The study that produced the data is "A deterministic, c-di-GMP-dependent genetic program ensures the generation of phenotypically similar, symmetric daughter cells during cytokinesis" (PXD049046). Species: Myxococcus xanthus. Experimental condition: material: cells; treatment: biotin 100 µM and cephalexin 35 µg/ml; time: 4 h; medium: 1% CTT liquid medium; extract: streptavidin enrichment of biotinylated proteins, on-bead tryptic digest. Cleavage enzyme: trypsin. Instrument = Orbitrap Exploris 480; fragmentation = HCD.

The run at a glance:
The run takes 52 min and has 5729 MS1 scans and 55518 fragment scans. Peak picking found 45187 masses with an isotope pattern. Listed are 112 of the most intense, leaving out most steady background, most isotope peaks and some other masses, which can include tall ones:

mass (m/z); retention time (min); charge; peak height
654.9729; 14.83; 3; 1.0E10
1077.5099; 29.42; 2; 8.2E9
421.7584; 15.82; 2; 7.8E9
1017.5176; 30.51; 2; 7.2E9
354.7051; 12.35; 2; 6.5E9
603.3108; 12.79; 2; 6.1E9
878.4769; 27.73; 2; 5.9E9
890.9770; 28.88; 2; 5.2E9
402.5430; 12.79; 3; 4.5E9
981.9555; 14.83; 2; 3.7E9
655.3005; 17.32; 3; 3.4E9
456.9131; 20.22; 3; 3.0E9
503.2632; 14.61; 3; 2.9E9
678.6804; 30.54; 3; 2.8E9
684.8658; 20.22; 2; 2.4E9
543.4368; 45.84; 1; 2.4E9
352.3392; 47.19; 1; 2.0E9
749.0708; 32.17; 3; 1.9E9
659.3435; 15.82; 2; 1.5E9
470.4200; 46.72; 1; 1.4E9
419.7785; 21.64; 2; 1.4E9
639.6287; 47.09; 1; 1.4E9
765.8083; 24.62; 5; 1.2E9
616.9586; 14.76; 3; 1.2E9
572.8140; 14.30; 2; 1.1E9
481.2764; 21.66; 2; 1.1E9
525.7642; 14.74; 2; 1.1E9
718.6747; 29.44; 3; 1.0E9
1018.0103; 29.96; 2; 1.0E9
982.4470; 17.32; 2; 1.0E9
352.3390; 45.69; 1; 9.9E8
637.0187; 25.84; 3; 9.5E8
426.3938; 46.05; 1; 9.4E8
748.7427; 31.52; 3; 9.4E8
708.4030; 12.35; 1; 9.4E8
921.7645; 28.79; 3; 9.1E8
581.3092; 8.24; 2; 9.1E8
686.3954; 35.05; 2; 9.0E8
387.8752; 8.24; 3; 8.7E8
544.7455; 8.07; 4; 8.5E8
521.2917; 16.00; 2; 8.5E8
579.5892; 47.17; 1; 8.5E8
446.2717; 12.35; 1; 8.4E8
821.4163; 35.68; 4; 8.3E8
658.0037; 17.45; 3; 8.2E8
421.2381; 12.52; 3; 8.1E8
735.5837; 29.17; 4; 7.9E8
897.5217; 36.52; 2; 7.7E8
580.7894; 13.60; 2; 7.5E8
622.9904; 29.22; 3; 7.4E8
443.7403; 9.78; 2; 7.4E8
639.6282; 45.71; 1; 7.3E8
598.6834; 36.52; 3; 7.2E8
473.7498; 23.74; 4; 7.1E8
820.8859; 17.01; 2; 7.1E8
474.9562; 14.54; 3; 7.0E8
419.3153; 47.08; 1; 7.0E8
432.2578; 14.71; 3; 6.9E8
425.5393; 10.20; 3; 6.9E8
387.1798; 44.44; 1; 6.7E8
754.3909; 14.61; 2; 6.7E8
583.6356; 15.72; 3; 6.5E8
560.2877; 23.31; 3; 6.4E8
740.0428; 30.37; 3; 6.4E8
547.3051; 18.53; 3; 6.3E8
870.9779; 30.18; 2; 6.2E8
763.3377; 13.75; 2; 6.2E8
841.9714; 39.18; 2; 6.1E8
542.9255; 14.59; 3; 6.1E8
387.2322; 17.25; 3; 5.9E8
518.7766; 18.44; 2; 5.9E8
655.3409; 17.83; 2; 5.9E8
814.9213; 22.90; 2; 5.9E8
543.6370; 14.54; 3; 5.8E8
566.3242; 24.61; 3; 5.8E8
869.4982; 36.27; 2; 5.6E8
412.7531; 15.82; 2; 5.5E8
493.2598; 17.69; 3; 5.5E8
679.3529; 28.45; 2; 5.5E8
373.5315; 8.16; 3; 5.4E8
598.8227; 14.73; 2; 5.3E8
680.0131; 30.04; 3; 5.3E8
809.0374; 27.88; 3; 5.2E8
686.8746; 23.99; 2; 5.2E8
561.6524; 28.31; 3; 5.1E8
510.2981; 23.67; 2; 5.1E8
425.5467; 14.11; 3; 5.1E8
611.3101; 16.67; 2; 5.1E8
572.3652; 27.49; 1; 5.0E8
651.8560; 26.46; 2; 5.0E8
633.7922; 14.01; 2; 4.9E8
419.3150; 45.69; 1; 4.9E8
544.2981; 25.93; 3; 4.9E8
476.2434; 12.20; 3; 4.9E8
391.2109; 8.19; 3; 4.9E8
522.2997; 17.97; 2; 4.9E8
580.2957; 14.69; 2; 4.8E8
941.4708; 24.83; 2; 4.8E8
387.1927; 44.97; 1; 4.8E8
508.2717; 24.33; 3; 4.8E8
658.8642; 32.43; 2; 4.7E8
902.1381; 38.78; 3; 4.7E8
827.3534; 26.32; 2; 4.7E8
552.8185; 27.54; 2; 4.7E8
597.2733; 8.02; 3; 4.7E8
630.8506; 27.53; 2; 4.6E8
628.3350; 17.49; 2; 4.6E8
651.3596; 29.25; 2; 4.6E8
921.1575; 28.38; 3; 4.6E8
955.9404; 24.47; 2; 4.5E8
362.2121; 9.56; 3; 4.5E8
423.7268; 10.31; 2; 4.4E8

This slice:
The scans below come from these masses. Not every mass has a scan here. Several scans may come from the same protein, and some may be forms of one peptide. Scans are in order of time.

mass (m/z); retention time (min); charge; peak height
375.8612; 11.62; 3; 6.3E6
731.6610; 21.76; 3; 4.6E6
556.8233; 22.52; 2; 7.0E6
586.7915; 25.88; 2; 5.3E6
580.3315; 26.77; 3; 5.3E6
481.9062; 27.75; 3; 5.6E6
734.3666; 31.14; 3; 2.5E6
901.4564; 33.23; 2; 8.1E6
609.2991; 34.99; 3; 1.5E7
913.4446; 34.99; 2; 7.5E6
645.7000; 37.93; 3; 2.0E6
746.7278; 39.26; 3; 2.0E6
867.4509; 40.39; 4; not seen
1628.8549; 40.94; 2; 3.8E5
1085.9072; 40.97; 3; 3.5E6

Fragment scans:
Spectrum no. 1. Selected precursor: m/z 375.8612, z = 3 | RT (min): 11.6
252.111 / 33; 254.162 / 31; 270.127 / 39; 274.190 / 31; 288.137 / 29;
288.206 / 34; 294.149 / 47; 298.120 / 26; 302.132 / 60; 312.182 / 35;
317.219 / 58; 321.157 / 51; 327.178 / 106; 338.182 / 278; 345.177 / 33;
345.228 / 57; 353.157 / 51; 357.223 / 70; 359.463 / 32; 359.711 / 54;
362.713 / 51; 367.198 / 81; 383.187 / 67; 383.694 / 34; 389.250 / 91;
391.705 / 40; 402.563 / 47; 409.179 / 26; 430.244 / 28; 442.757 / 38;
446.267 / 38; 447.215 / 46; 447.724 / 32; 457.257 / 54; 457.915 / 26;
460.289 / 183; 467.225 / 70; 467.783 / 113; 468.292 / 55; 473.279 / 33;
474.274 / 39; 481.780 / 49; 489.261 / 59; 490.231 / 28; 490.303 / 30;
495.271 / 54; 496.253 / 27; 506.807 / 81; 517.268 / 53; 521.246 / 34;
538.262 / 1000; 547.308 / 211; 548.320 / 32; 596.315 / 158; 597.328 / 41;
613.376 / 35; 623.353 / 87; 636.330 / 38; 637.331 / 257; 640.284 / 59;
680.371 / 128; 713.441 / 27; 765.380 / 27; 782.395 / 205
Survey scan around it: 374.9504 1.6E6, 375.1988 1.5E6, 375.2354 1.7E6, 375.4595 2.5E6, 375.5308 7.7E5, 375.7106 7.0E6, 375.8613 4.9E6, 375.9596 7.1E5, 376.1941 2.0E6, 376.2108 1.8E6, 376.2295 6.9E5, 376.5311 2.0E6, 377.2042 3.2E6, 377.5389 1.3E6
Annotation: 495.27 y4 | 596.32 y5 | 782.40 y6 | 391.71 y6²⁺ | 490.23 b8²⁺ | 765.38 y6-NH3 | 383.19 y6-NH3²⁺ | 447.22 y7-H2O²⁺
What it could be:
1. LTEWTNHPK - toss-up, 45%
From: L-lysine 2,3-aminomutase (MXAN_4699, Q1D3A8), if the peptide is right

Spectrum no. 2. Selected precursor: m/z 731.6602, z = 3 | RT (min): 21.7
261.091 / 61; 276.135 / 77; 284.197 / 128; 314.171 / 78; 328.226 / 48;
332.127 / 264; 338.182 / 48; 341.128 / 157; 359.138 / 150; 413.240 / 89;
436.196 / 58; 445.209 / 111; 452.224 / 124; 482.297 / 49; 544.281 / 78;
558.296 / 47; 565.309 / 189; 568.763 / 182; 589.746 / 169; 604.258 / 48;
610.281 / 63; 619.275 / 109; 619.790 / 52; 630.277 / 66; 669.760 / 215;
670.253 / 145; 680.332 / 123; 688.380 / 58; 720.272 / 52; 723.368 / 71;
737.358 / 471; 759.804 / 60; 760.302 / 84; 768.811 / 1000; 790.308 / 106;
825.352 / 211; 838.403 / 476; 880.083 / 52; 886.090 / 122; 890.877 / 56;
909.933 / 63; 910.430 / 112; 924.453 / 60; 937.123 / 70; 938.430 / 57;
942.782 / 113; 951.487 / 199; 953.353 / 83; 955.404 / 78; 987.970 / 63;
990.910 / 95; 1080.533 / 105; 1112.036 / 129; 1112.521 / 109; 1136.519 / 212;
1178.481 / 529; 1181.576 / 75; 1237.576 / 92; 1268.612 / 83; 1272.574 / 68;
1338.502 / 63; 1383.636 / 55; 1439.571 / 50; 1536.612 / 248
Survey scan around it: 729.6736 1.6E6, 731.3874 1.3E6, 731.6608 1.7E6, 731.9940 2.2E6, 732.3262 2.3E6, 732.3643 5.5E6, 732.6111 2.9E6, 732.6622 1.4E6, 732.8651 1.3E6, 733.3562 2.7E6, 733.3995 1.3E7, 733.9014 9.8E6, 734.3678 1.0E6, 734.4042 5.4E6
Annotation: 436.20 y3 | 630.28 y5 | 790.31 y6 | 1178.48 y9 | 589.75 y9²⁺ | 1338.50 y10 | 669.76 y10²⁺ | 1439.57 y11 | 1536.61 y12 | 768.81 y12²⁺ | 825.35 y13²⁺ | 890.88 y14²⁺ | 955.40 y15²⁺ | 990.91 y16²⁺ | 284.20 b3 | 413.24 b4 | 544.28 b5 | 759.80 y12-H2O²⁺ | 760.30 y12-NH3²⁺ | 261.09 internal EM | 314.17 internal LAE | 332.13 internal AEM | 341.13 internal PTC[+57.0215]-H2O | 359.14 internal PTC[+57.0215] | 445.21 internal LAEM
What it could be:
1. VLAEMLPTC[+57.0215]PQYC[+57.0215]GHC[+57.0215]TR - near certain, 99%
From: L-lysine 2,3-aminomutase (MXAN_4699, Q1D3A8)
Apparently also in the isolation window: VGIGTFQPKDEKNQDSTELTGDINYR/4 at m/z 732.11, with 338.18 y2 | 452.22 y3 | 565.31 y4 | 680.33 y5 | 737.36 y6 | 838.40 y7 | 951.49 y8 | 1080.53 y9 | 1181.58 y10 | 1268.61 y11 | 1383.64 y12

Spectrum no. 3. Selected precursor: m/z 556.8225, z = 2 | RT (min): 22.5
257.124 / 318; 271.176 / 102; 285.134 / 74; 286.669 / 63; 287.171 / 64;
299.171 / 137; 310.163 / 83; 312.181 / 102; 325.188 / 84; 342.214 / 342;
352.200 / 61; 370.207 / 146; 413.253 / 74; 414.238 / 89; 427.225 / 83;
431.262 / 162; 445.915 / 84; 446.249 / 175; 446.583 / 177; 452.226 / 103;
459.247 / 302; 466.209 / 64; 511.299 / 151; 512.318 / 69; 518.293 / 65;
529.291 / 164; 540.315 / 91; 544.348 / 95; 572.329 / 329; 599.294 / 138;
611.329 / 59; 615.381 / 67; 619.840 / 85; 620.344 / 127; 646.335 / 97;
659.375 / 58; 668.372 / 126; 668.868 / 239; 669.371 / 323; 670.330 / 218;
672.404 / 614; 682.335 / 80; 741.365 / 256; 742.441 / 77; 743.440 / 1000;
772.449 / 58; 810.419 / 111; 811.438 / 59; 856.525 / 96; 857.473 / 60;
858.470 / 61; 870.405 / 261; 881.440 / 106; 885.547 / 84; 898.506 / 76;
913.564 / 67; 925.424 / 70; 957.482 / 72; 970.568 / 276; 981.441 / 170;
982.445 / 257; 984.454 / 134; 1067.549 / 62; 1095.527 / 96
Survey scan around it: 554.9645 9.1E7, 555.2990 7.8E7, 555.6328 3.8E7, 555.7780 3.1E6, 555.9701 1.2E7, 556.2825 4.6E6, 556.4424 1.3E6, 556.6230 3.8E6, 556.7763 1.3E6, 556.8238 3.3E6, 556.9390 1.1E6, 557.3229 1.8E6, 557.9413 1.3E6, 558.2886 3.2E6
Annotation: 431.26 y5 | 544.35 y6 | 615.38 y7 | 672.40 y8 | 743.44 y9 | 856.53 y10 | 970.57 y12 | 257.12 b4 | 370.21 b5 | 414.24 y5-NH3 | 352.20 b5-H2O | 342.21 a5 | 299.17 internal AGGL
What it could be:
1. AAGGLAGALGGIGK - toss-up, 50%
2. AAGGIAGALGGIGK - toss-up, 50%
Leucine and isoleucine cannot be told apart here.
From: Uncharacterized protein (HNV28_11285, A0A7Y4IGV3)
Apparently also in the isolation window: TQRPYYDGIIFHR/3 at m/z 555.95, with 459.25 y3 | 572.33 y4 | 646.34 b5 | 742.44 y6 | 981.44 b8

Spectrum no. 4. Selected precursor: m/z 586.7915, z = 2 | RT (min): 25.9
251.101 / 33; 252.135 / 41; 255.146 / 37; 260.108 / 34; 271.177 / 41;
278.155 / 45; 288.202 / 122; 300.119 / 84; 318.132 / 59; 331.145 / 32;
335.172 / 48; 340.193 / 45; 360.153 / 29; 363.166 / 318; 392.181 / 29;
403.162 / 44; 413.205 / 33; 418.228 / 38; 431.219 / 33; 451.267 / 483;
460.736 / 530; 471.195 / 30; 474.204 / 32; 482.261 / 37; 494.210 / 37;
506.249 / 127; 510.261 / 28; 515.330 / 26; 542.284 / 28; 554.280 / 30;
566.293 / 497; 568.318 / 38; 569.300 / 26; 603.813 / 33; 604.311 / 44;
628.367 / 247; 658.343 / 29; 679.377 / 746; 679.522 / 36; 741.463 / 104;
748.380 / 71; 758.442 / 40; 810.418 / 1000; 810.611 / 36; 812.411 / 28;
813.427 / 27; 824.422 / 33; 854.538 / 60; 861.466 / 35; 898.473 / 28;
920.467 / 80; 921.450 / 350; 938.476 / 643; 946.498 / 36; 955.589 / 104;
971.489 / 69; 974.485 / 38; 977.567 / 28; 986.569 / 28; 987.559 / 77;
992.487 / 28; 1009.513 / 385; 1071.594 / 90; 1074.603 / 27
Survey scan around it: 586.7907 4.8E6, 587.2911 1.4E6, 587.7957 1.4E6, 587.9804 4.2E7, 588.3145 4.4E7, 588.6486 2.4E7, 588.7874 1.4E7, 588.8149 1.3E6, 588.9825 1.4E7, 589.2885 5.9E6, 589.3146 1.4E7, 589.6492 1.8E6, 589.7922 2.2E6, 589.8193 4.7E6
Annotation: 288.20 y2 | 451.27 y3 | 566.29 y4 | 679.38 y5 | 340.19 y5²⁺ | 810.42 y6 | 938.48 y7 | 1009.51 y8 | 363.17 b3 | 494.21 b4 | 271.18 y2-NH3 | 920.47 y7-H2O | 921.45 y7-NH3 | 460.74 y7-H2O²⁺ | 992.49 y8-NH3 | 335.17 a3 | 260.11 internal QM | 331.15 internal AQM | 392.18 internal LDY
What it could be:
1. YAQMLDYLR - near certain, 99%
From: L-lysine 2,3-aminomutase (MXAN_4699, Q1D3A8)

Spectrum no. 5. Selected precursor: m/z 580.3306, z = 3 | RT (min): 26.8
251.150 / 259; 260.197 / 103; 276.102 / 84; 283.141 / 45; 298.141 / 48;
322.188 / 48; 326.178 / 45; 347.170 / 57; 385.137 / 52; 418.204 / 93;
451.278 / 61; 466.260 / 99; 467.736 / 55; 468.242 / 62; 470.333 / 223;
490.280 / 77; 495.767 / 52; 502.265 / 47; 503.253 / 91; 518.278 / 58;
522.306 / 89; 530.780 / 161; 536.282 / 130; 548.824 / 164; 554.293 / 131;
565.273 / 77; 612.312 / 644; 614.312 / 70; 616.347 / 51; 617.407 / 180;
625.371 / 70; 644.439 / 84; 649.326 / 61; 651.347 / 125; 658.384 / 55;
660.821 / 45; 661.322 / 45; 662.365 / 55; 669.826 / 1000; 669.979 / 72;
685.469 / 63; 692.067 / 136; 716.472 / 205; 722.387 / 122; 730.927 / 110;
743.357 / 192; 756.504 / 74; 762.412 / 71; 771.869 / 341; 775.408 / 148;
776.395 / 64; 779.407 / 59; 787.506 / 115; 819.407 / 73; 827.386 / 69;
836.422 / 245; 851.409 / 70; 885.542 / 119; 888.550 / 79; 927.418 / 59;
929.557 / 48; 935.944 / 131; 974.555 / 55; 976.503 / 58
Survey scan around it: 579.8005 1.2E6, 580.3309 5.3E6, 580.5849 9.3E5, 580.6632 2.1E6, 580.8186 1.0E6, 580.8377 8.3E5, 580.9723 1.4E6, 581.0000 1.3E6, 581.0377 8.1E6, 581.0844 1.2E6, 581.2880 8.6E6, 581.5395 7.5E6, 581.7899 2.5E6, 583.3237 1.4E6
Annotation: 260.20 y2 | 470.33 y4 | 617.41 y5 | 716.47 y6 | 787.51 y7 | 888.55 y8 | 251.15 b2 | 554.29 b5 | 651.35 b6 | 326.18 b6²⁺ | 722.39 b7 | 536.28 b5-H2O | 467.74 b9-H2O²⁺ | 503.25 b10-H2O²⁺ | 298.14 internal PAE | 468.24 b9-H2O²⁺ isotope
What it could be:
1. LHTTTPAETAVFPIIK - near certain, 99%
From: Lipoprotein (MXAN_0522, Q1DEY2)

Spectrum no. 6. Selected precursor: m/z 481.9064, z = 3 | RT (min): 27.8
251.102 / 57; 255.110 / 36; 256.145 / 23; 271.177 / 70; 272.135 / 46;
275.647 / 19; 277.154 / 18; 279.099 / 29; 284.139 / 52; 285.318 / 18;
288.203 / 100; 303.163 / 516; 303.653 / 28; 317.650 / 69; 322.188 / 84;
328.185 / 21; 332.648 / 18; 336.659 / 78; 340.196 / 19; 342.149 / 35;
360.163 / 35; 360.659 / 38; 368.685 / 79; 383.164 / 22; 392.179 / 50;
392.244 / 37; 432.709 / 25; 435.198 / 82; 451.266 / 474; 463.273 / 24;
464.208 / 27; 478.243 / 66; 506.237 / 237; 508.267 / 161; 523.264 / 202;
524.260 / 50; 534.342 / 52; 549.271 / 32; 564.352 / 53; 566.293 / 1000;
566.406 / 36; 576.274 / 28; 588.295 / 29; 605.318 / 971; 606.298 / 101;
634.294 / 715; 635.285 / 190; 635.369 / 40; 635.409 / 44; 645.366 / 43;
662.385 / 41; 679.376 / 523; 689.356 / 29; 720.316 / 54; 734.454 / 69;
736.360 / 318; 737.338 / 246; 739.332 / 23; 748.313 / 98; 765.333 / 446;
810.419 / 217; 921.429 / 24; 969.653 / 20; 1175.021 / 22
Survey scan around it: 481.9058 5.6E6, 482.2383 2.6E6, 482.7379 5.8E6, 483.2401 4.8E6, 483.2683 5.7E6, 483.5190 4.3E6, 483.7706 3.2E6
Relative to scan 4, the neutral mass is about 271.13 Da heavier. Recurring here: that scan's y2, y3, y4, y5 and y6. Shifted by that mass: that scan's b3 to 634.29 (b5 here), b4 to 765.33 (b6 here).
Annotation: 288.20 y2 | 451.27 y3 | 566.29 y4 | 679.38 y5 | 810.42 y6 | 272.14 b2 | 435.20 b3 | 506.24 b4 | 634.29 b5 | 317.65 b5²⁺ | 765.33 b6 | 271.18 y2-NH3 | 549.27 y4-NH3 | 255.11 b2-NH3 | 748.31 b6-NH3 | 478.24 a4 | 606.30 a5 | 737.34 a6 | 251.10 internal DY-CO | 277.15 internal YL | 279.10 internal DY | 392.18 internal LDY
What it could be:
1. DRYAQMLDYLR - near certain, 99%
From: L-lysine 2,3-aminomutase (MXAN_4699, Q1D3A8)

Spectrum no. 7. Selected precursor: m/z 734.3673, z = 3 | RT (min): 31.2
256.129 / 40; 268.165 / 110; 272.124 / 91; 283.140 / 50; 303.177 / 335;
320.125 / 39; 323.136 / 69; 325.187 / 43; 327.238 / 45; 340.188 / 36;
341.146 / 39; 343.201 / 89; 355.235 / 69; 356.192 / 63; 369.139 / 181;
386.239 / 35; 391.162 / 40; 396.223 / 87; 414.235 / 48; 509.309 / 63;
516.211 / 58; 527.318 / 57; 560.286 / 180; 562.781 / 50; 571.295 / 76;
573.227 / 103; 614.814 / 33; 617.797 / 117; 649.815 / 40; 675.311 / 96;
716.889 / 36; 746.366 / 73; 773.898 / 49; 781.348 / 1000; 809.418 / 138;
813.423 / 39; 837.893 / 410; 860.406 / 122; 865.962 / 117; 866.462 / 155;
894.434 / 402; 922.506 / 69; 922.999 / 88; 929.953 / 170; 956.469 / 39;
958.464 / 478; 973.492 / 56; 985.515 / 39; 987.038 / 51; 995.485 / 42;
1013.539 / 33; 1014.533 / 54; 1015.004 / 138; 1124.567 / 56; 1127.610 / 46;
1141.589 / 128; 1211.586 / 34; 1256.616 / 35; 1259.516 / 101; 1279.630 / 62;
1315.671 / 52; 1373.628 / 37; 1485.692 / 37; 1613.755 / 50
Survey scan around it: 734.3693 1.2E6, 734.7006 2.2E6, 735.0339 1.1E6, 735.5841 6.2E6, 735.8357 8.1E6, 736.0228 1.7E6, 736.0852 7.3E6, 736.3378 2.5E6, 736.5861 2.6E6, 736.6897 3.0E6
Annotation: 303.18 y2 | 617.80 y10²⁺ | 675.31 y11²⁺ | 781.35 y13²⁺ | 837.89 y14²⁺ | 894.43 y15²⁺ | 929.95 y16²⁺ | 958.46 y17²⁺ | 1015.00 y18²⁺ | 343.20 b4 | 414.24 b5 | 527.32 b6 | 268.17 b3-H2O | 325.19 b4-H2O | 396.22 b5-H2O | 509.31 b6-H2O | 386.24 a5 | 355.24 internal LGAL
What it could be:
1. ATLGALLPDDLAESMERDQR - very likely, 90%
From: L-lysine 2,3-aminomutase (MXAN_4699, Q1D3A8)

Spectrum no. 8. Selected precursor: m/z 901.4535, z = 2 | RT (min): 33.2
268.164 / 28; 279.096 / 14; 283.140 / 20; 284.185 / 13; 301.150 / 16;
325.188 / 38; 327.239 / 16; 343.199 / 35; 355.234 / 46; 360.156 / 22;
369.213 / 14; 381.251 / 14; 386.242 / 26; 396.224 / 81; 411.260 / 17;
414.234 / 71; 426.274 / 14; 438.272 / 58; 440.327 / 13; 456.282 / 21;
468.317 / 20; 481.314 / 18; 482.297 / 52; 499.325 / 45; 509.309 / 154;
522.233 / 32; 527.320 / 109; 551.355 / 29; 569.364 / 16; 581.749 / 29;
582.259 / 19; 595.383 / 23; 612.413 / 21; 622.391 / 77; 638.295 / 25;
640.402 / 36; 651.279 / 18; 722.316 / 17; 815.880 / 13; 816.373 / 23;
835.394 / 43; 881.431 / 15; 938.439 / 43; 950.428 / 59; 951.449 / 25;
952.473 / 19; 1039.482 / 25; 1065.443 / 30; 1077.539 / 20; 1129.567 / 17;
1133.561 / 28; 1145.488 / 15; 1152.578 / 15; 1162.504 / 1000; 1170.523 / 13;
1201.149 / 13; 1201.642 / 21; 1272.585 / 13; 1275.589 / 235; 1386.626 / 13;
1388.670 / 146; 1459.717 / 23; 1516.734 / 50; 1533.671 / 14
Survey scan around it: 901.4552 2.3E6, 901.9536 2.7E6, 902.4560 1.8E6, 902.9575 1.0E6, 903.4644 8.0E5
Compared with scan 7, the neutral mass is about 399.19 Da lighter. Recurring here: that scan's b4, b5 and b6. Moved by the same mass, divided by the ion's charge: scan 7's y13²⁺ to 581.75 (y10²⁺ here), y14²⁺ to 638.30 (y11²⁺ here).
Annotation: 522.23 y4 | 651.28 y5 | 722.32 y6 | 835.39 y7 | 950.43 y8 | 1065.44 y9 | 1162.50 y10 | 581.75 y10²⁺ | 1275.59 y11 | 638.30 y11²⁺ | 1388.67 y12 | 1459.72 y13 | 1516.73 y14 | 343.20 b4 | 414.23 b5 | 527.32 b6 | 640.40 b7 | 1145.49 y10-NH3 | 268.16 b3-H2O | 325.19 b4-H2O | 396.22 b5-H2O | 509.31 b6-H2O | 622.39 b7-H2O | 386.24 a5 | 499.33 a6 | 355.23 internal LGAL
What it could be:
1. ATLGALLPDDLAESMER - near certain, 99%
From: L-lysine 2,3-aminomutase (MXAN_4699, Q1D3A8)

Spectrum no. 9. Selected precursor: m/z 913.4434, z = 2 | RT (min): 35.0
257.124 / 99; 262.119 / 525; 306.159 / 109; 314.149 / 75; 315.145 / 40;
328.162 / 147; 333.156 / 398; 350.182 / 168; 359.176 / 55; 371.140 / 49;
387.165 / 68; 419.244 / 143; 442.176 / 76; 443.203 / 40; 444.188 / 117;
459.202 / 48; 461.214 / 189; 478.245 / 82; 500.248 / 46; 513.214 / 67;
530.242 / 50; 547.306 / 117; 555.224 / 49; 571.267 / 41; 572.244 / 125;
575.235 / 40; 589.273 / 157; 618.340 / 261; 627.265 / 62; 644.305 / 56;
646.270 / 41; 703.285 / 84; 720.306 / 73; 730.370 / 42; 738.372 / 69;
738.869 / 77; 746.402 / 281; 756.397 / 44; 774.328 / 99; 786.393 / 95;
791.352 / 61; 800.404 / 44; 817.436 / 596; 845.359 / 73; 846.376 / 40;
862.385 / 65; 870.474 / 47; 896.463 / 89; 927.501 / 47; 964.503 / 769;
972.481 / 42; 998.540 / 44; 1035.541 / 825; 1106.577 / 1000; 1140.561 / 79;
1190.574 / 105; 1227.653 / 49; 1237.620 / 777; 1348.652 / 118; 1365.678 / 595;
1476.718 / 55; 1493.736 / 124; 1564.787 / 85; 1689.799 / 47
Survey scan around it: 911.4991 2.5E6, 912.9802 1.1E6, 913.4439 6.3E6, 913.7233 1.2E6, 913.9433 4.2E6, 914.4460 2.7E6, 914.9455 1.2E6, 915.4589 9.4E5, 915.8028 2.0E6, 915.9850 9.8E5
Annotation: 306.16 y2 | 419.24 y3 | 547.31 y4 | 618.34 y5 | 746.40 y6 | 817.44 y7 | 964.50 y8 | 1035.54 y9 | 1106.58 y10 | 1237.62 y11 | 1365.68 y12 | 1493.74 y13 | 262.12 b2 | 333.16 b3 | 461.21 b4 | 589.27 b5 | 791.35 b7 | 862.39 b8 | 800.40 y7-NH3 | 1348.65 y12-NH3 | 1476.72 y13-NH3 | 315.15 b3-H2O | 443.20 b4-H2O | 444.19 b4-NH3 | 571.27 b5-H2O | 572.24 b5-NH3 | 703.29 b6-NH3 | 774.33 b7-NH3 | 845.36 b8-NH3 | 257.12 internal QQ | 314.15 internal NAQ | 328.16 internal AQQ | 459.20 internal AQQM
What it could be:
1. FNAQQMAAFAQAQLMR - near certain, 99%
From: Uncharacterized protein (HNV28_11285, A0A7Y4IGV3)

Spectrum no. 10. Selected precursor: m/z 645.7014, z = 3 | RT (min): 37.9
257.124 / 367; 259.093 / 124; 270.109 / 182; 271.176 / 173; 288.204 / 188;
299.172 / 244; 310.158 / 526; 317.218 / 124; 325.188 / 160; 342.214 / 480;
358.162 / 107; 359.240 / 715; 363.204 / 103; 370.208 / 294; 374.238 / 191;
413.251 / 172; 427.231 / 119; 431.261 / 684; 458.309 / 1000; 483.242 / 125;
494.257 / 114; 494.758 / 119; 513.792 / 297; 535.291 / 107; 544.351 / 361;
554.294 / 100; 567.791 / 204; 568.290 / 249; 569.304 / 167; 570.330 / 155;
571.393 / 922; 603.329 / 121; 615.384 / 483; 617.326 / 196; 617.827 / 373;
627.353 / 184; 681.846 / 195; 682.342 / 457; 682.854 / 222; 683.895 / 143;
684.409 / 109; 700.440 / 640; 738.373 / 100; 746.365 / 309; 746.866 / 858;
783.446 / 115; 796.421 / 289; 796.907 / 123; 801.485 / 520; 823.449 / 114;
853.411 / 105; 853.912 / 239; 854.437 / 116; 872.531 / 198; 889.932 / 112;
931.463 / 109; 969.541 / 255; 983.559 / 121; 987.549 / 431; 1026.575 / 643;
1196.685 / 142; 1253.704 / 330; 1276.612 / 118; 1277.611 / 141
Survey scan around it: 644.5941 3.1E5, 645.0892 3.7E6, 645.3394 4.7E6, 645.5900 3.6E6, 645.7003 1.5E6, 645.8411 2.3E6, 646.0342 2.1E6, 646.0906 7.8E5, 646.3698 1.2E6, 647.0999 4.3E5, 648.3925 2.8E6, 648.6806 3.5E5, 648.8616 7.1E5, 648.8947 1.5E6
Annotation: 317.22 y3 | 374.24 y4 | 431.26 y5 | 544.35 y6 | 615.38 y7 | 969.54 y8 | 1026.58 y9 | 513.79 y9²⁺ | 570.33 y10²⁺ | 1196.69 y11 | 1253.70 y12 | 627.35 y12²⁺ | 683.90 y13²⁺ | 783.45 y16²⁺ | 257.12 b4 | 370.21 b5 | 569.30 b8 | 796.42 b11 | 342.21 a5 | 299.17 internal AGGL | 483.24 internal GK[+226.0776]A
What it could be:
1. AAGGLAGALGGIGK[+226.0776]ALGGIGK - toss-up, 45%
2. AAGGIAGALGGIGK[+226.0776]ALGGIGK - toss-up, 45%
Leucine and isoleucine cannot be told apart here.
From: Uncharacterized protein (HNV28_11285, A0A7Y4IGV3)

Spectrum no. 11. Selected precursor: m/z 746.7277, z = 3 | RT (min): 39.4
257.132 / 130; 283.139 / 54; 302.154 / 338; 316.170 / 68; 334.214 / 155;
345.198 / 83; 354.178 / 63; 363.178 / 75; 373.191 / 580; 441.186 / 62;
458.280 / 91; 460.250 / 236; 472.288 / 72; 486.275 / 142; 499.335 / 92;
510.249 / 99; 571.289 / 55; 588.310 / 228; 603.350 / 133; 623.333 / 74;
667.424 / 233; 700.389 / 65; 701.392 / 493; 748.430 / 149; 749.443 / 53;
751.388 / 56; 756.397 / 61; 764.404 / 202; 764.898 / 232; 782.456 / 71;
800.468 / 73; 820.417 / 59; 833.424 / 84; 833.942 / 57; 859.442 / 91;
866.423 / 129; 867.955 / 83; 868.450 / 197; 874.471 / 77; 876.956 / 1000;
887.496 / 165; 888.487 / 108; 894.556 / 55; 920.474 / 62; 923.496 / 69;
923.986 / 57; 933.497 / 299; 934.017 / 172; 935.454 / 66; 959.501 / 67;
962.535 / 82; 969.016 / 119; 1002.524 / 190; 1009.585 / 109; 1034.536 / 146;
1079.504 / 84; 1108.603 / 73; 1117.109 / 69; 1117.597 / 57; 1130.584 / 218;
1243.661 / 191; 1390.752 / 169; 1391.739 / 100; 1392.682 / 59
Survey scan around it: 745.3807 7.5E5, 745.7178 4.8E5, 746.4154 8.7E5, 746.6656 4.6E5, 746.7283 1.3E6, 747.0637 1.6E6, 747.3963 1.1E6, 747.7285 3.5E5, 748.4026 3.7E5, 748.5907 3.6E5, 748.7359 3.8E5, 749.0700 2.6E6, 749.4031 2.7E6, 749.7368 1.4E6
Annotation: 460.25 y4 | 588.31 y5 | 701.39 y6 | 800.47 y7 | 887.50 y8 | 1002.52 y9 | 1130.58 y10 | 1243.66 y11 | 764.40 y13²⁺ | 876.96 y15²⁺ | 933.50 y16²⁺ | 969.02 y17²⁺ | 1034.54 y18²⁺ | 302.15 b3 | 373.19 b4 | 486.28 b5 | 1108.60 b10 | 571.29 y5-NH3 | 782.46 y7-H2O | 867.96 y15-H2O²⁺ | 868.45 y15-NH3²⁺ | 345.20 a4 | 458.28 a5 | 316.17 internal LMA | 363.18 internal PQH | 510.25 internal PQHF | 623.33 internal PQHFL | 751.39 internal PQHFLQ | 764.90 y13²⁺ isotope
What it could be:
1. GLMAIPQHFLQDSVLQGLDR - near certain, 99%
From: L-lysine 2,3-aminomutase (MXAN_4699, Q1D3A8)

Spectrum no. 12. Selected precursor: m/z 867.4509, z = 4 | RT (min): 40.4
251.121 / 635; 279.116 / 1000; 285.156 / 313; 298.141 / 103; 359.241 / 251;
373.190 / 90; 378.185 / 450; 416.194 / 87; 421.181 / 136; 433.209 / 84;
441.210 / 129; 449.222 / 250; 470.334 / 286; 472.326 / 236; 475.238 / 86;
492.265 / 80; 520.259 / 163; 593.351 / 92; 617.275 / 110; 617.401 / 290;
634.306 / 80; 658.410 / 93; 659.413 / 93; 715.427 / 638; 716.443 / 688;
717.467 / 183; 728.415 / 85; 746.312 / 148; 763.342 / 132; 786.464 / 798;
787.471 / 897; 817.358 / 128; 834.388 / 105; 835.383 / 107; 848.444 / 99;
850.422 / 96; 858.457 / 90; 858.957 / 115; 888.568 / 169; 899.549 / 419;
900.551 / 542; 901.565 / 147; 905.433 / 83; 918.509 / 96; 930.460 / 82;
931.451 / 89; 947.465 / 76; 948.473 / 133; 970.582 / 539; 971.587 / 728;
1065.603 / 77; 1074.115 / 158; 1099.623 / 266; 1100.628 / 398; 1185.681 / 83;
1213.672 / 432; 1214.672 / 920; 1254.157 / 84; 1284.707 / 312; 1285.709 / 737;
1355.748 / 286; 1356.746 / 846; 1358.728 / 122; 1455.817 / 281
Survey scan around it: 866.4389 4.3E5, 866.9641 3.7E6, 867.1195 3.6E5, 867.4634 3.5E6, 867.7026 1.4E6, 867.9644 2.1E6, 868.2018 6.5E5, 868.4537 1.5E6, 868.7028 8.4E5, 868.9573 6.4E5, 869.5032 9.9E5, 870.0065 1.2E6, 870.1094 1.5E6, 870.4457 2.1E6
Relative to scan 5, the neutral mass is about 1727.80 Da heavier. Shared peaks include scan 5's y4, y5 and y8.
Annotation: 470.33 y4 | 617.40 y5 | 888.57 y8 | 1185.68 y11 | 593.35 y11²⁺ | 918.51 y17²⁺ | 1074.12 y20²⁺ | 285.16 b3 | 416.19 b4 | 1065.60 y20-NH3²⁺
What it could be:
1. GNLMGFDLIDDEPTLPLHTTTPAETAVFPIIK - very likely, 90%
From: Lipoprotein (MXAN_0522, Q1DEY2)
Apparently also in the isolation window: FMVAANEAIAGWLLAR/2 at m/z 866.96, with 279.12 b2 | 359.24 y3 | 378.19 b3 | 449.22 b4 | 472.33 y4 | 520.26 b5 | 634.31 b6 | 715.43 y6 | 763.34 b7 | 786.46 y7 | 899.55 y8 | 947.47 b9 | 970.58 y9 | 1099.62 y10 | 1213.67 y11 | 1284.71 y12 | 1355.75 y13

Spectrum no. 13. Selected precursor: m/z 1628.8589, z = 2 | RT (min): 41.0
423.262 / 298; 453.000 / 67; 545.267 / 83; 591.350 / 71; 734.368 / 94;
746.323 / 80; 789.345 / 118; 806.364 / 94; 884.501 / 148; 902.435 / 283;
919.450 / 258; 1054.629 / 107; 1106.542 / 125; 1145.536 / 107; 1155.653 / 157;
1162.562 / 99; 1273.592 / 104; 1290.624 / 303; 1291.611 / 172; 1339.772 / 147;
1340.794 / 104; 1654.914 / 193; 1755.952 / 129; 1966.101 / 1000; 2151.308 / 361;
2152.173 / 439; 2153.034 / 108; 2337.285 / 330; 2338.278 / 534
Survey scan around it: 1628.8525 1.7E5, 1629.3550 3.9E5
Annotation: 423.26 y4 | 591.35 y6 | 884.50 y9 | 1155.65 y12 | 1339.77 y14 | 1654.91 y17 | 1755.95 y18 | 1966.10 y20 | 2337.29 y23 | 806.36 b8 | 919.45 b9 | 1162.56 b11 | 1290.62 b12 | 545.27 b6-H2O | 789.35 b8-NH3 | 902.44 b9-NH3 | 1145.54 b11-NH3 | 1273.59 b12-NH3 | 2338.28 y23 isotope
What it could be:
1. GAIGTYENIWGQPLTSDIAITGIGVHPAPPLP via the M+1 peak - likely, 75%
2. GAIGTYENIWGQ[+0.9840]PLTSDIAITGIGVHPAPPLP - long shot, 15%
The extra dalton could be deamidation or an isotope peak.
From: Lipoprotein (MXAN_0522, Q1DEY2)

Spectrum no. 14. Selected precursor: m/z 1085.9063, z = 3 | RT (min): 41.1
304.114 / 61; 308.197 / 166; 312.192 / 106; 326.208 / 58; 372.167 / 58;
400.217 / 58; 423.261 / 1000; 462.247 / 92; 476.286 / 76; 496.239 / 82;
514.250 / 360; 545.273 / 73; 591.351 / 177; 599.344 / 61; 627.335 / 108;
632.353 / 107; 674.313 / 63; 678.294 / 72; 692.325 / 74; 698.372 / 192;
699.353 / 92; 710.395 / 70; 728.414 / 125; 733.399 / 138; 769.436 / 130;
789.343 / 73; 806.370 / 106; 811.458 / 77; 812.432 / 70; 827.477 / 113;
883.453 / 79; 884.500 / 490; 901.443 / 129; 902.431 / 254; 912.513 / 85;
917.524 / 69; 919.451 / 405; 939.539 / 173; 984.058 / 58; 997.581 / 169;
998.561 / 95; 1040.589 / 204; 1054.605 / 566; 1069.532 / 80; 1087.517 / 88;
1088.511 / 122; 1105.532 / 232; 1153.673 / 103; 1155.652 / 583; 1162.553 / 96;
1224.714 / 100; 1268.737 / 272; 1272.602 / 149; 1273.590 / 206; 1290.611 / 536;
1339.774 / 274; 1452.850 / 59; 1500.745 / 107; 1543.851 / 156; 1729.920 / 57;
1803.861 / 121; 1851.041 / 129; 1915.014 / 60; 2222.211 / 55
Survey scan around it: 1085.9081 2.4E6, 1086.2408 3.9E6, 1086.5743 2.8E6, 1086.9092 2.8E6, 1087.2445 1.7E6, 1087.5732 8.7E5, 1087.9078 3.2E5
Annotation: 326.21 y3 | 423.26 y4 | 591.35 y6 | 728.41 y7 | 827.48 y8 | 884.50 y9 | 997.58 y10 | 1054.61 y11 | 1155.65 y12 | 1268.74 y13 | 1339.77 y14 | 1452.85 y15 | 400.22 b5 | 692.33 b7 | 806.37 b8 | 919.45 b9 | 1105.53 b10 | 1162.55 b11 | 1290.61 b12 | 1500.75 b14 | 1803.86 b17 | 308.20 y3-H2O | 1851.04 y19-H2O | 545.27 b6-H2O | 674.31 b7-H2O | 789.34 b8-NH3 | 901.44 b9-H2O | 902.43 b9-NH3 | 1087.52 b10-H2O | 1088.51 b10-NH3 | 1272.60 b12-H2O | 1273.59 b12-NH3 | 304.11 internal TSD | 312.19 internal PLT | 372.17 internal WGQ | 476.29 internal PAPPL | 514.25 internal PLTSD | 627.34 internal PLTSDI
What it could be:
1. GAIGTYENIWGQPLTSDIAITGIGVHPAPPLP - near certain, 99%
From: Lipoprotein (MXAN_0522, Q1DEY2)

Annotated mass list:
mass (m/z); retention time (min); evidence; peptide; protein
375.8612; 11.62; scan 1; LTEWTNHPK (only a guess); L-lysine 2,3-aminomutase (Q1D3A8), if the peptide is right
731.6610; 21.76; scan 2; VLAEMLPTC[+57.0215]PQYC[+57.0215]GHC[+57.0215]TR; L-lysine 2,3-aminomutase (Q1D3A8)
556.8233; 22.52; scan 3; AAGGLAGALGGIGK (I or L uncertain); Uncharacterized protein (A0A7Y4IGV3)
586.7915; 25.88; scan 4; YAQMLDYLR; L-lysine 2,3-aminomutase (Q1D3A8)
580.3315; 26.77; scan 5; LHTTTPAETAVFPIIK; Lipoprotein (Q1DEY2)
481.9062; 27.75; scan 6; DRYAQMLDYLR; L-lysine 2,3-aminomutase (Q1D3A8)
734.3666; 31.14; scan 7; ATLGALLPDDLAESMERDQR; L-lysine 2,3-aminomutase (Q1D3A8)
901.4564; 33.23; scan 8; ATLGALLPDDLAESMER; L-lysine 2,3-aminomutase (Q1D3A8)
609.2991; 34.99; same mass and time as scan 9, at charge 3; FNAQQMAAFAQAQLMR; Uncharacterized protein (A0A7Y4IGV3)
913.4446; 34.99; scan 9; FNAQQMAAFAQAQLMR; Uncharacterized protein (A0A7Y4IGV3)
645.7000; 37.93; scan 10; AAGGLAGALGGIGK[+226.0776]ALGGIGK (I or L uncertain); Uncharacterized protein (A0A7Y4IGV3)
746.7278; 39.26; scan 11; GLMAIPQHFLQDSVLQGLDR; L-lysine 2,3-aminomutase (Q1D3A8)
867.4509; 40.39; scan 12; GNLMGFDLIDDEPTLPLHTTTPAETAVFPIIK; Lipoprotein (Q1DEY2)
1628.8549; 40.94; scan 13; GAIGTYENIWGQPLTSDIAITGIGVHPAPPLP via the M+1 peak (uncertain); Lipoprotein (Q1DEY2)
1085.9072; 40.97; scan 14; GAIGTYENIWGQPLTSDIAITGIGVHPAPPLP; Lipoprotein (Q1DEY2)

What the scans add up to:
- Scans 2, 4, 6, 7, 8 and 11: 6 peptides of L-lysine 2,3-aminomutase (MXAN_4699, Q1D3A8). These scans cover residues 65-84, 156-173, 195-205 and 250-269 of its 456 residues. Scan 1 may belong here too.
- Scans 3, 9 and 10: 3 peptides of Uncharacterized protein (HNV28_11285, A0A7Y4IGV3). These scans cover residues 36-56 and 171-186 of its 188 residues.
- Scans 5, 12, 13 and 14: 3 peptides of Lipoprotein (MXAN_0522, Q1DEY2). These scans cover residues 451-482 and 517-548 of its 548 residues.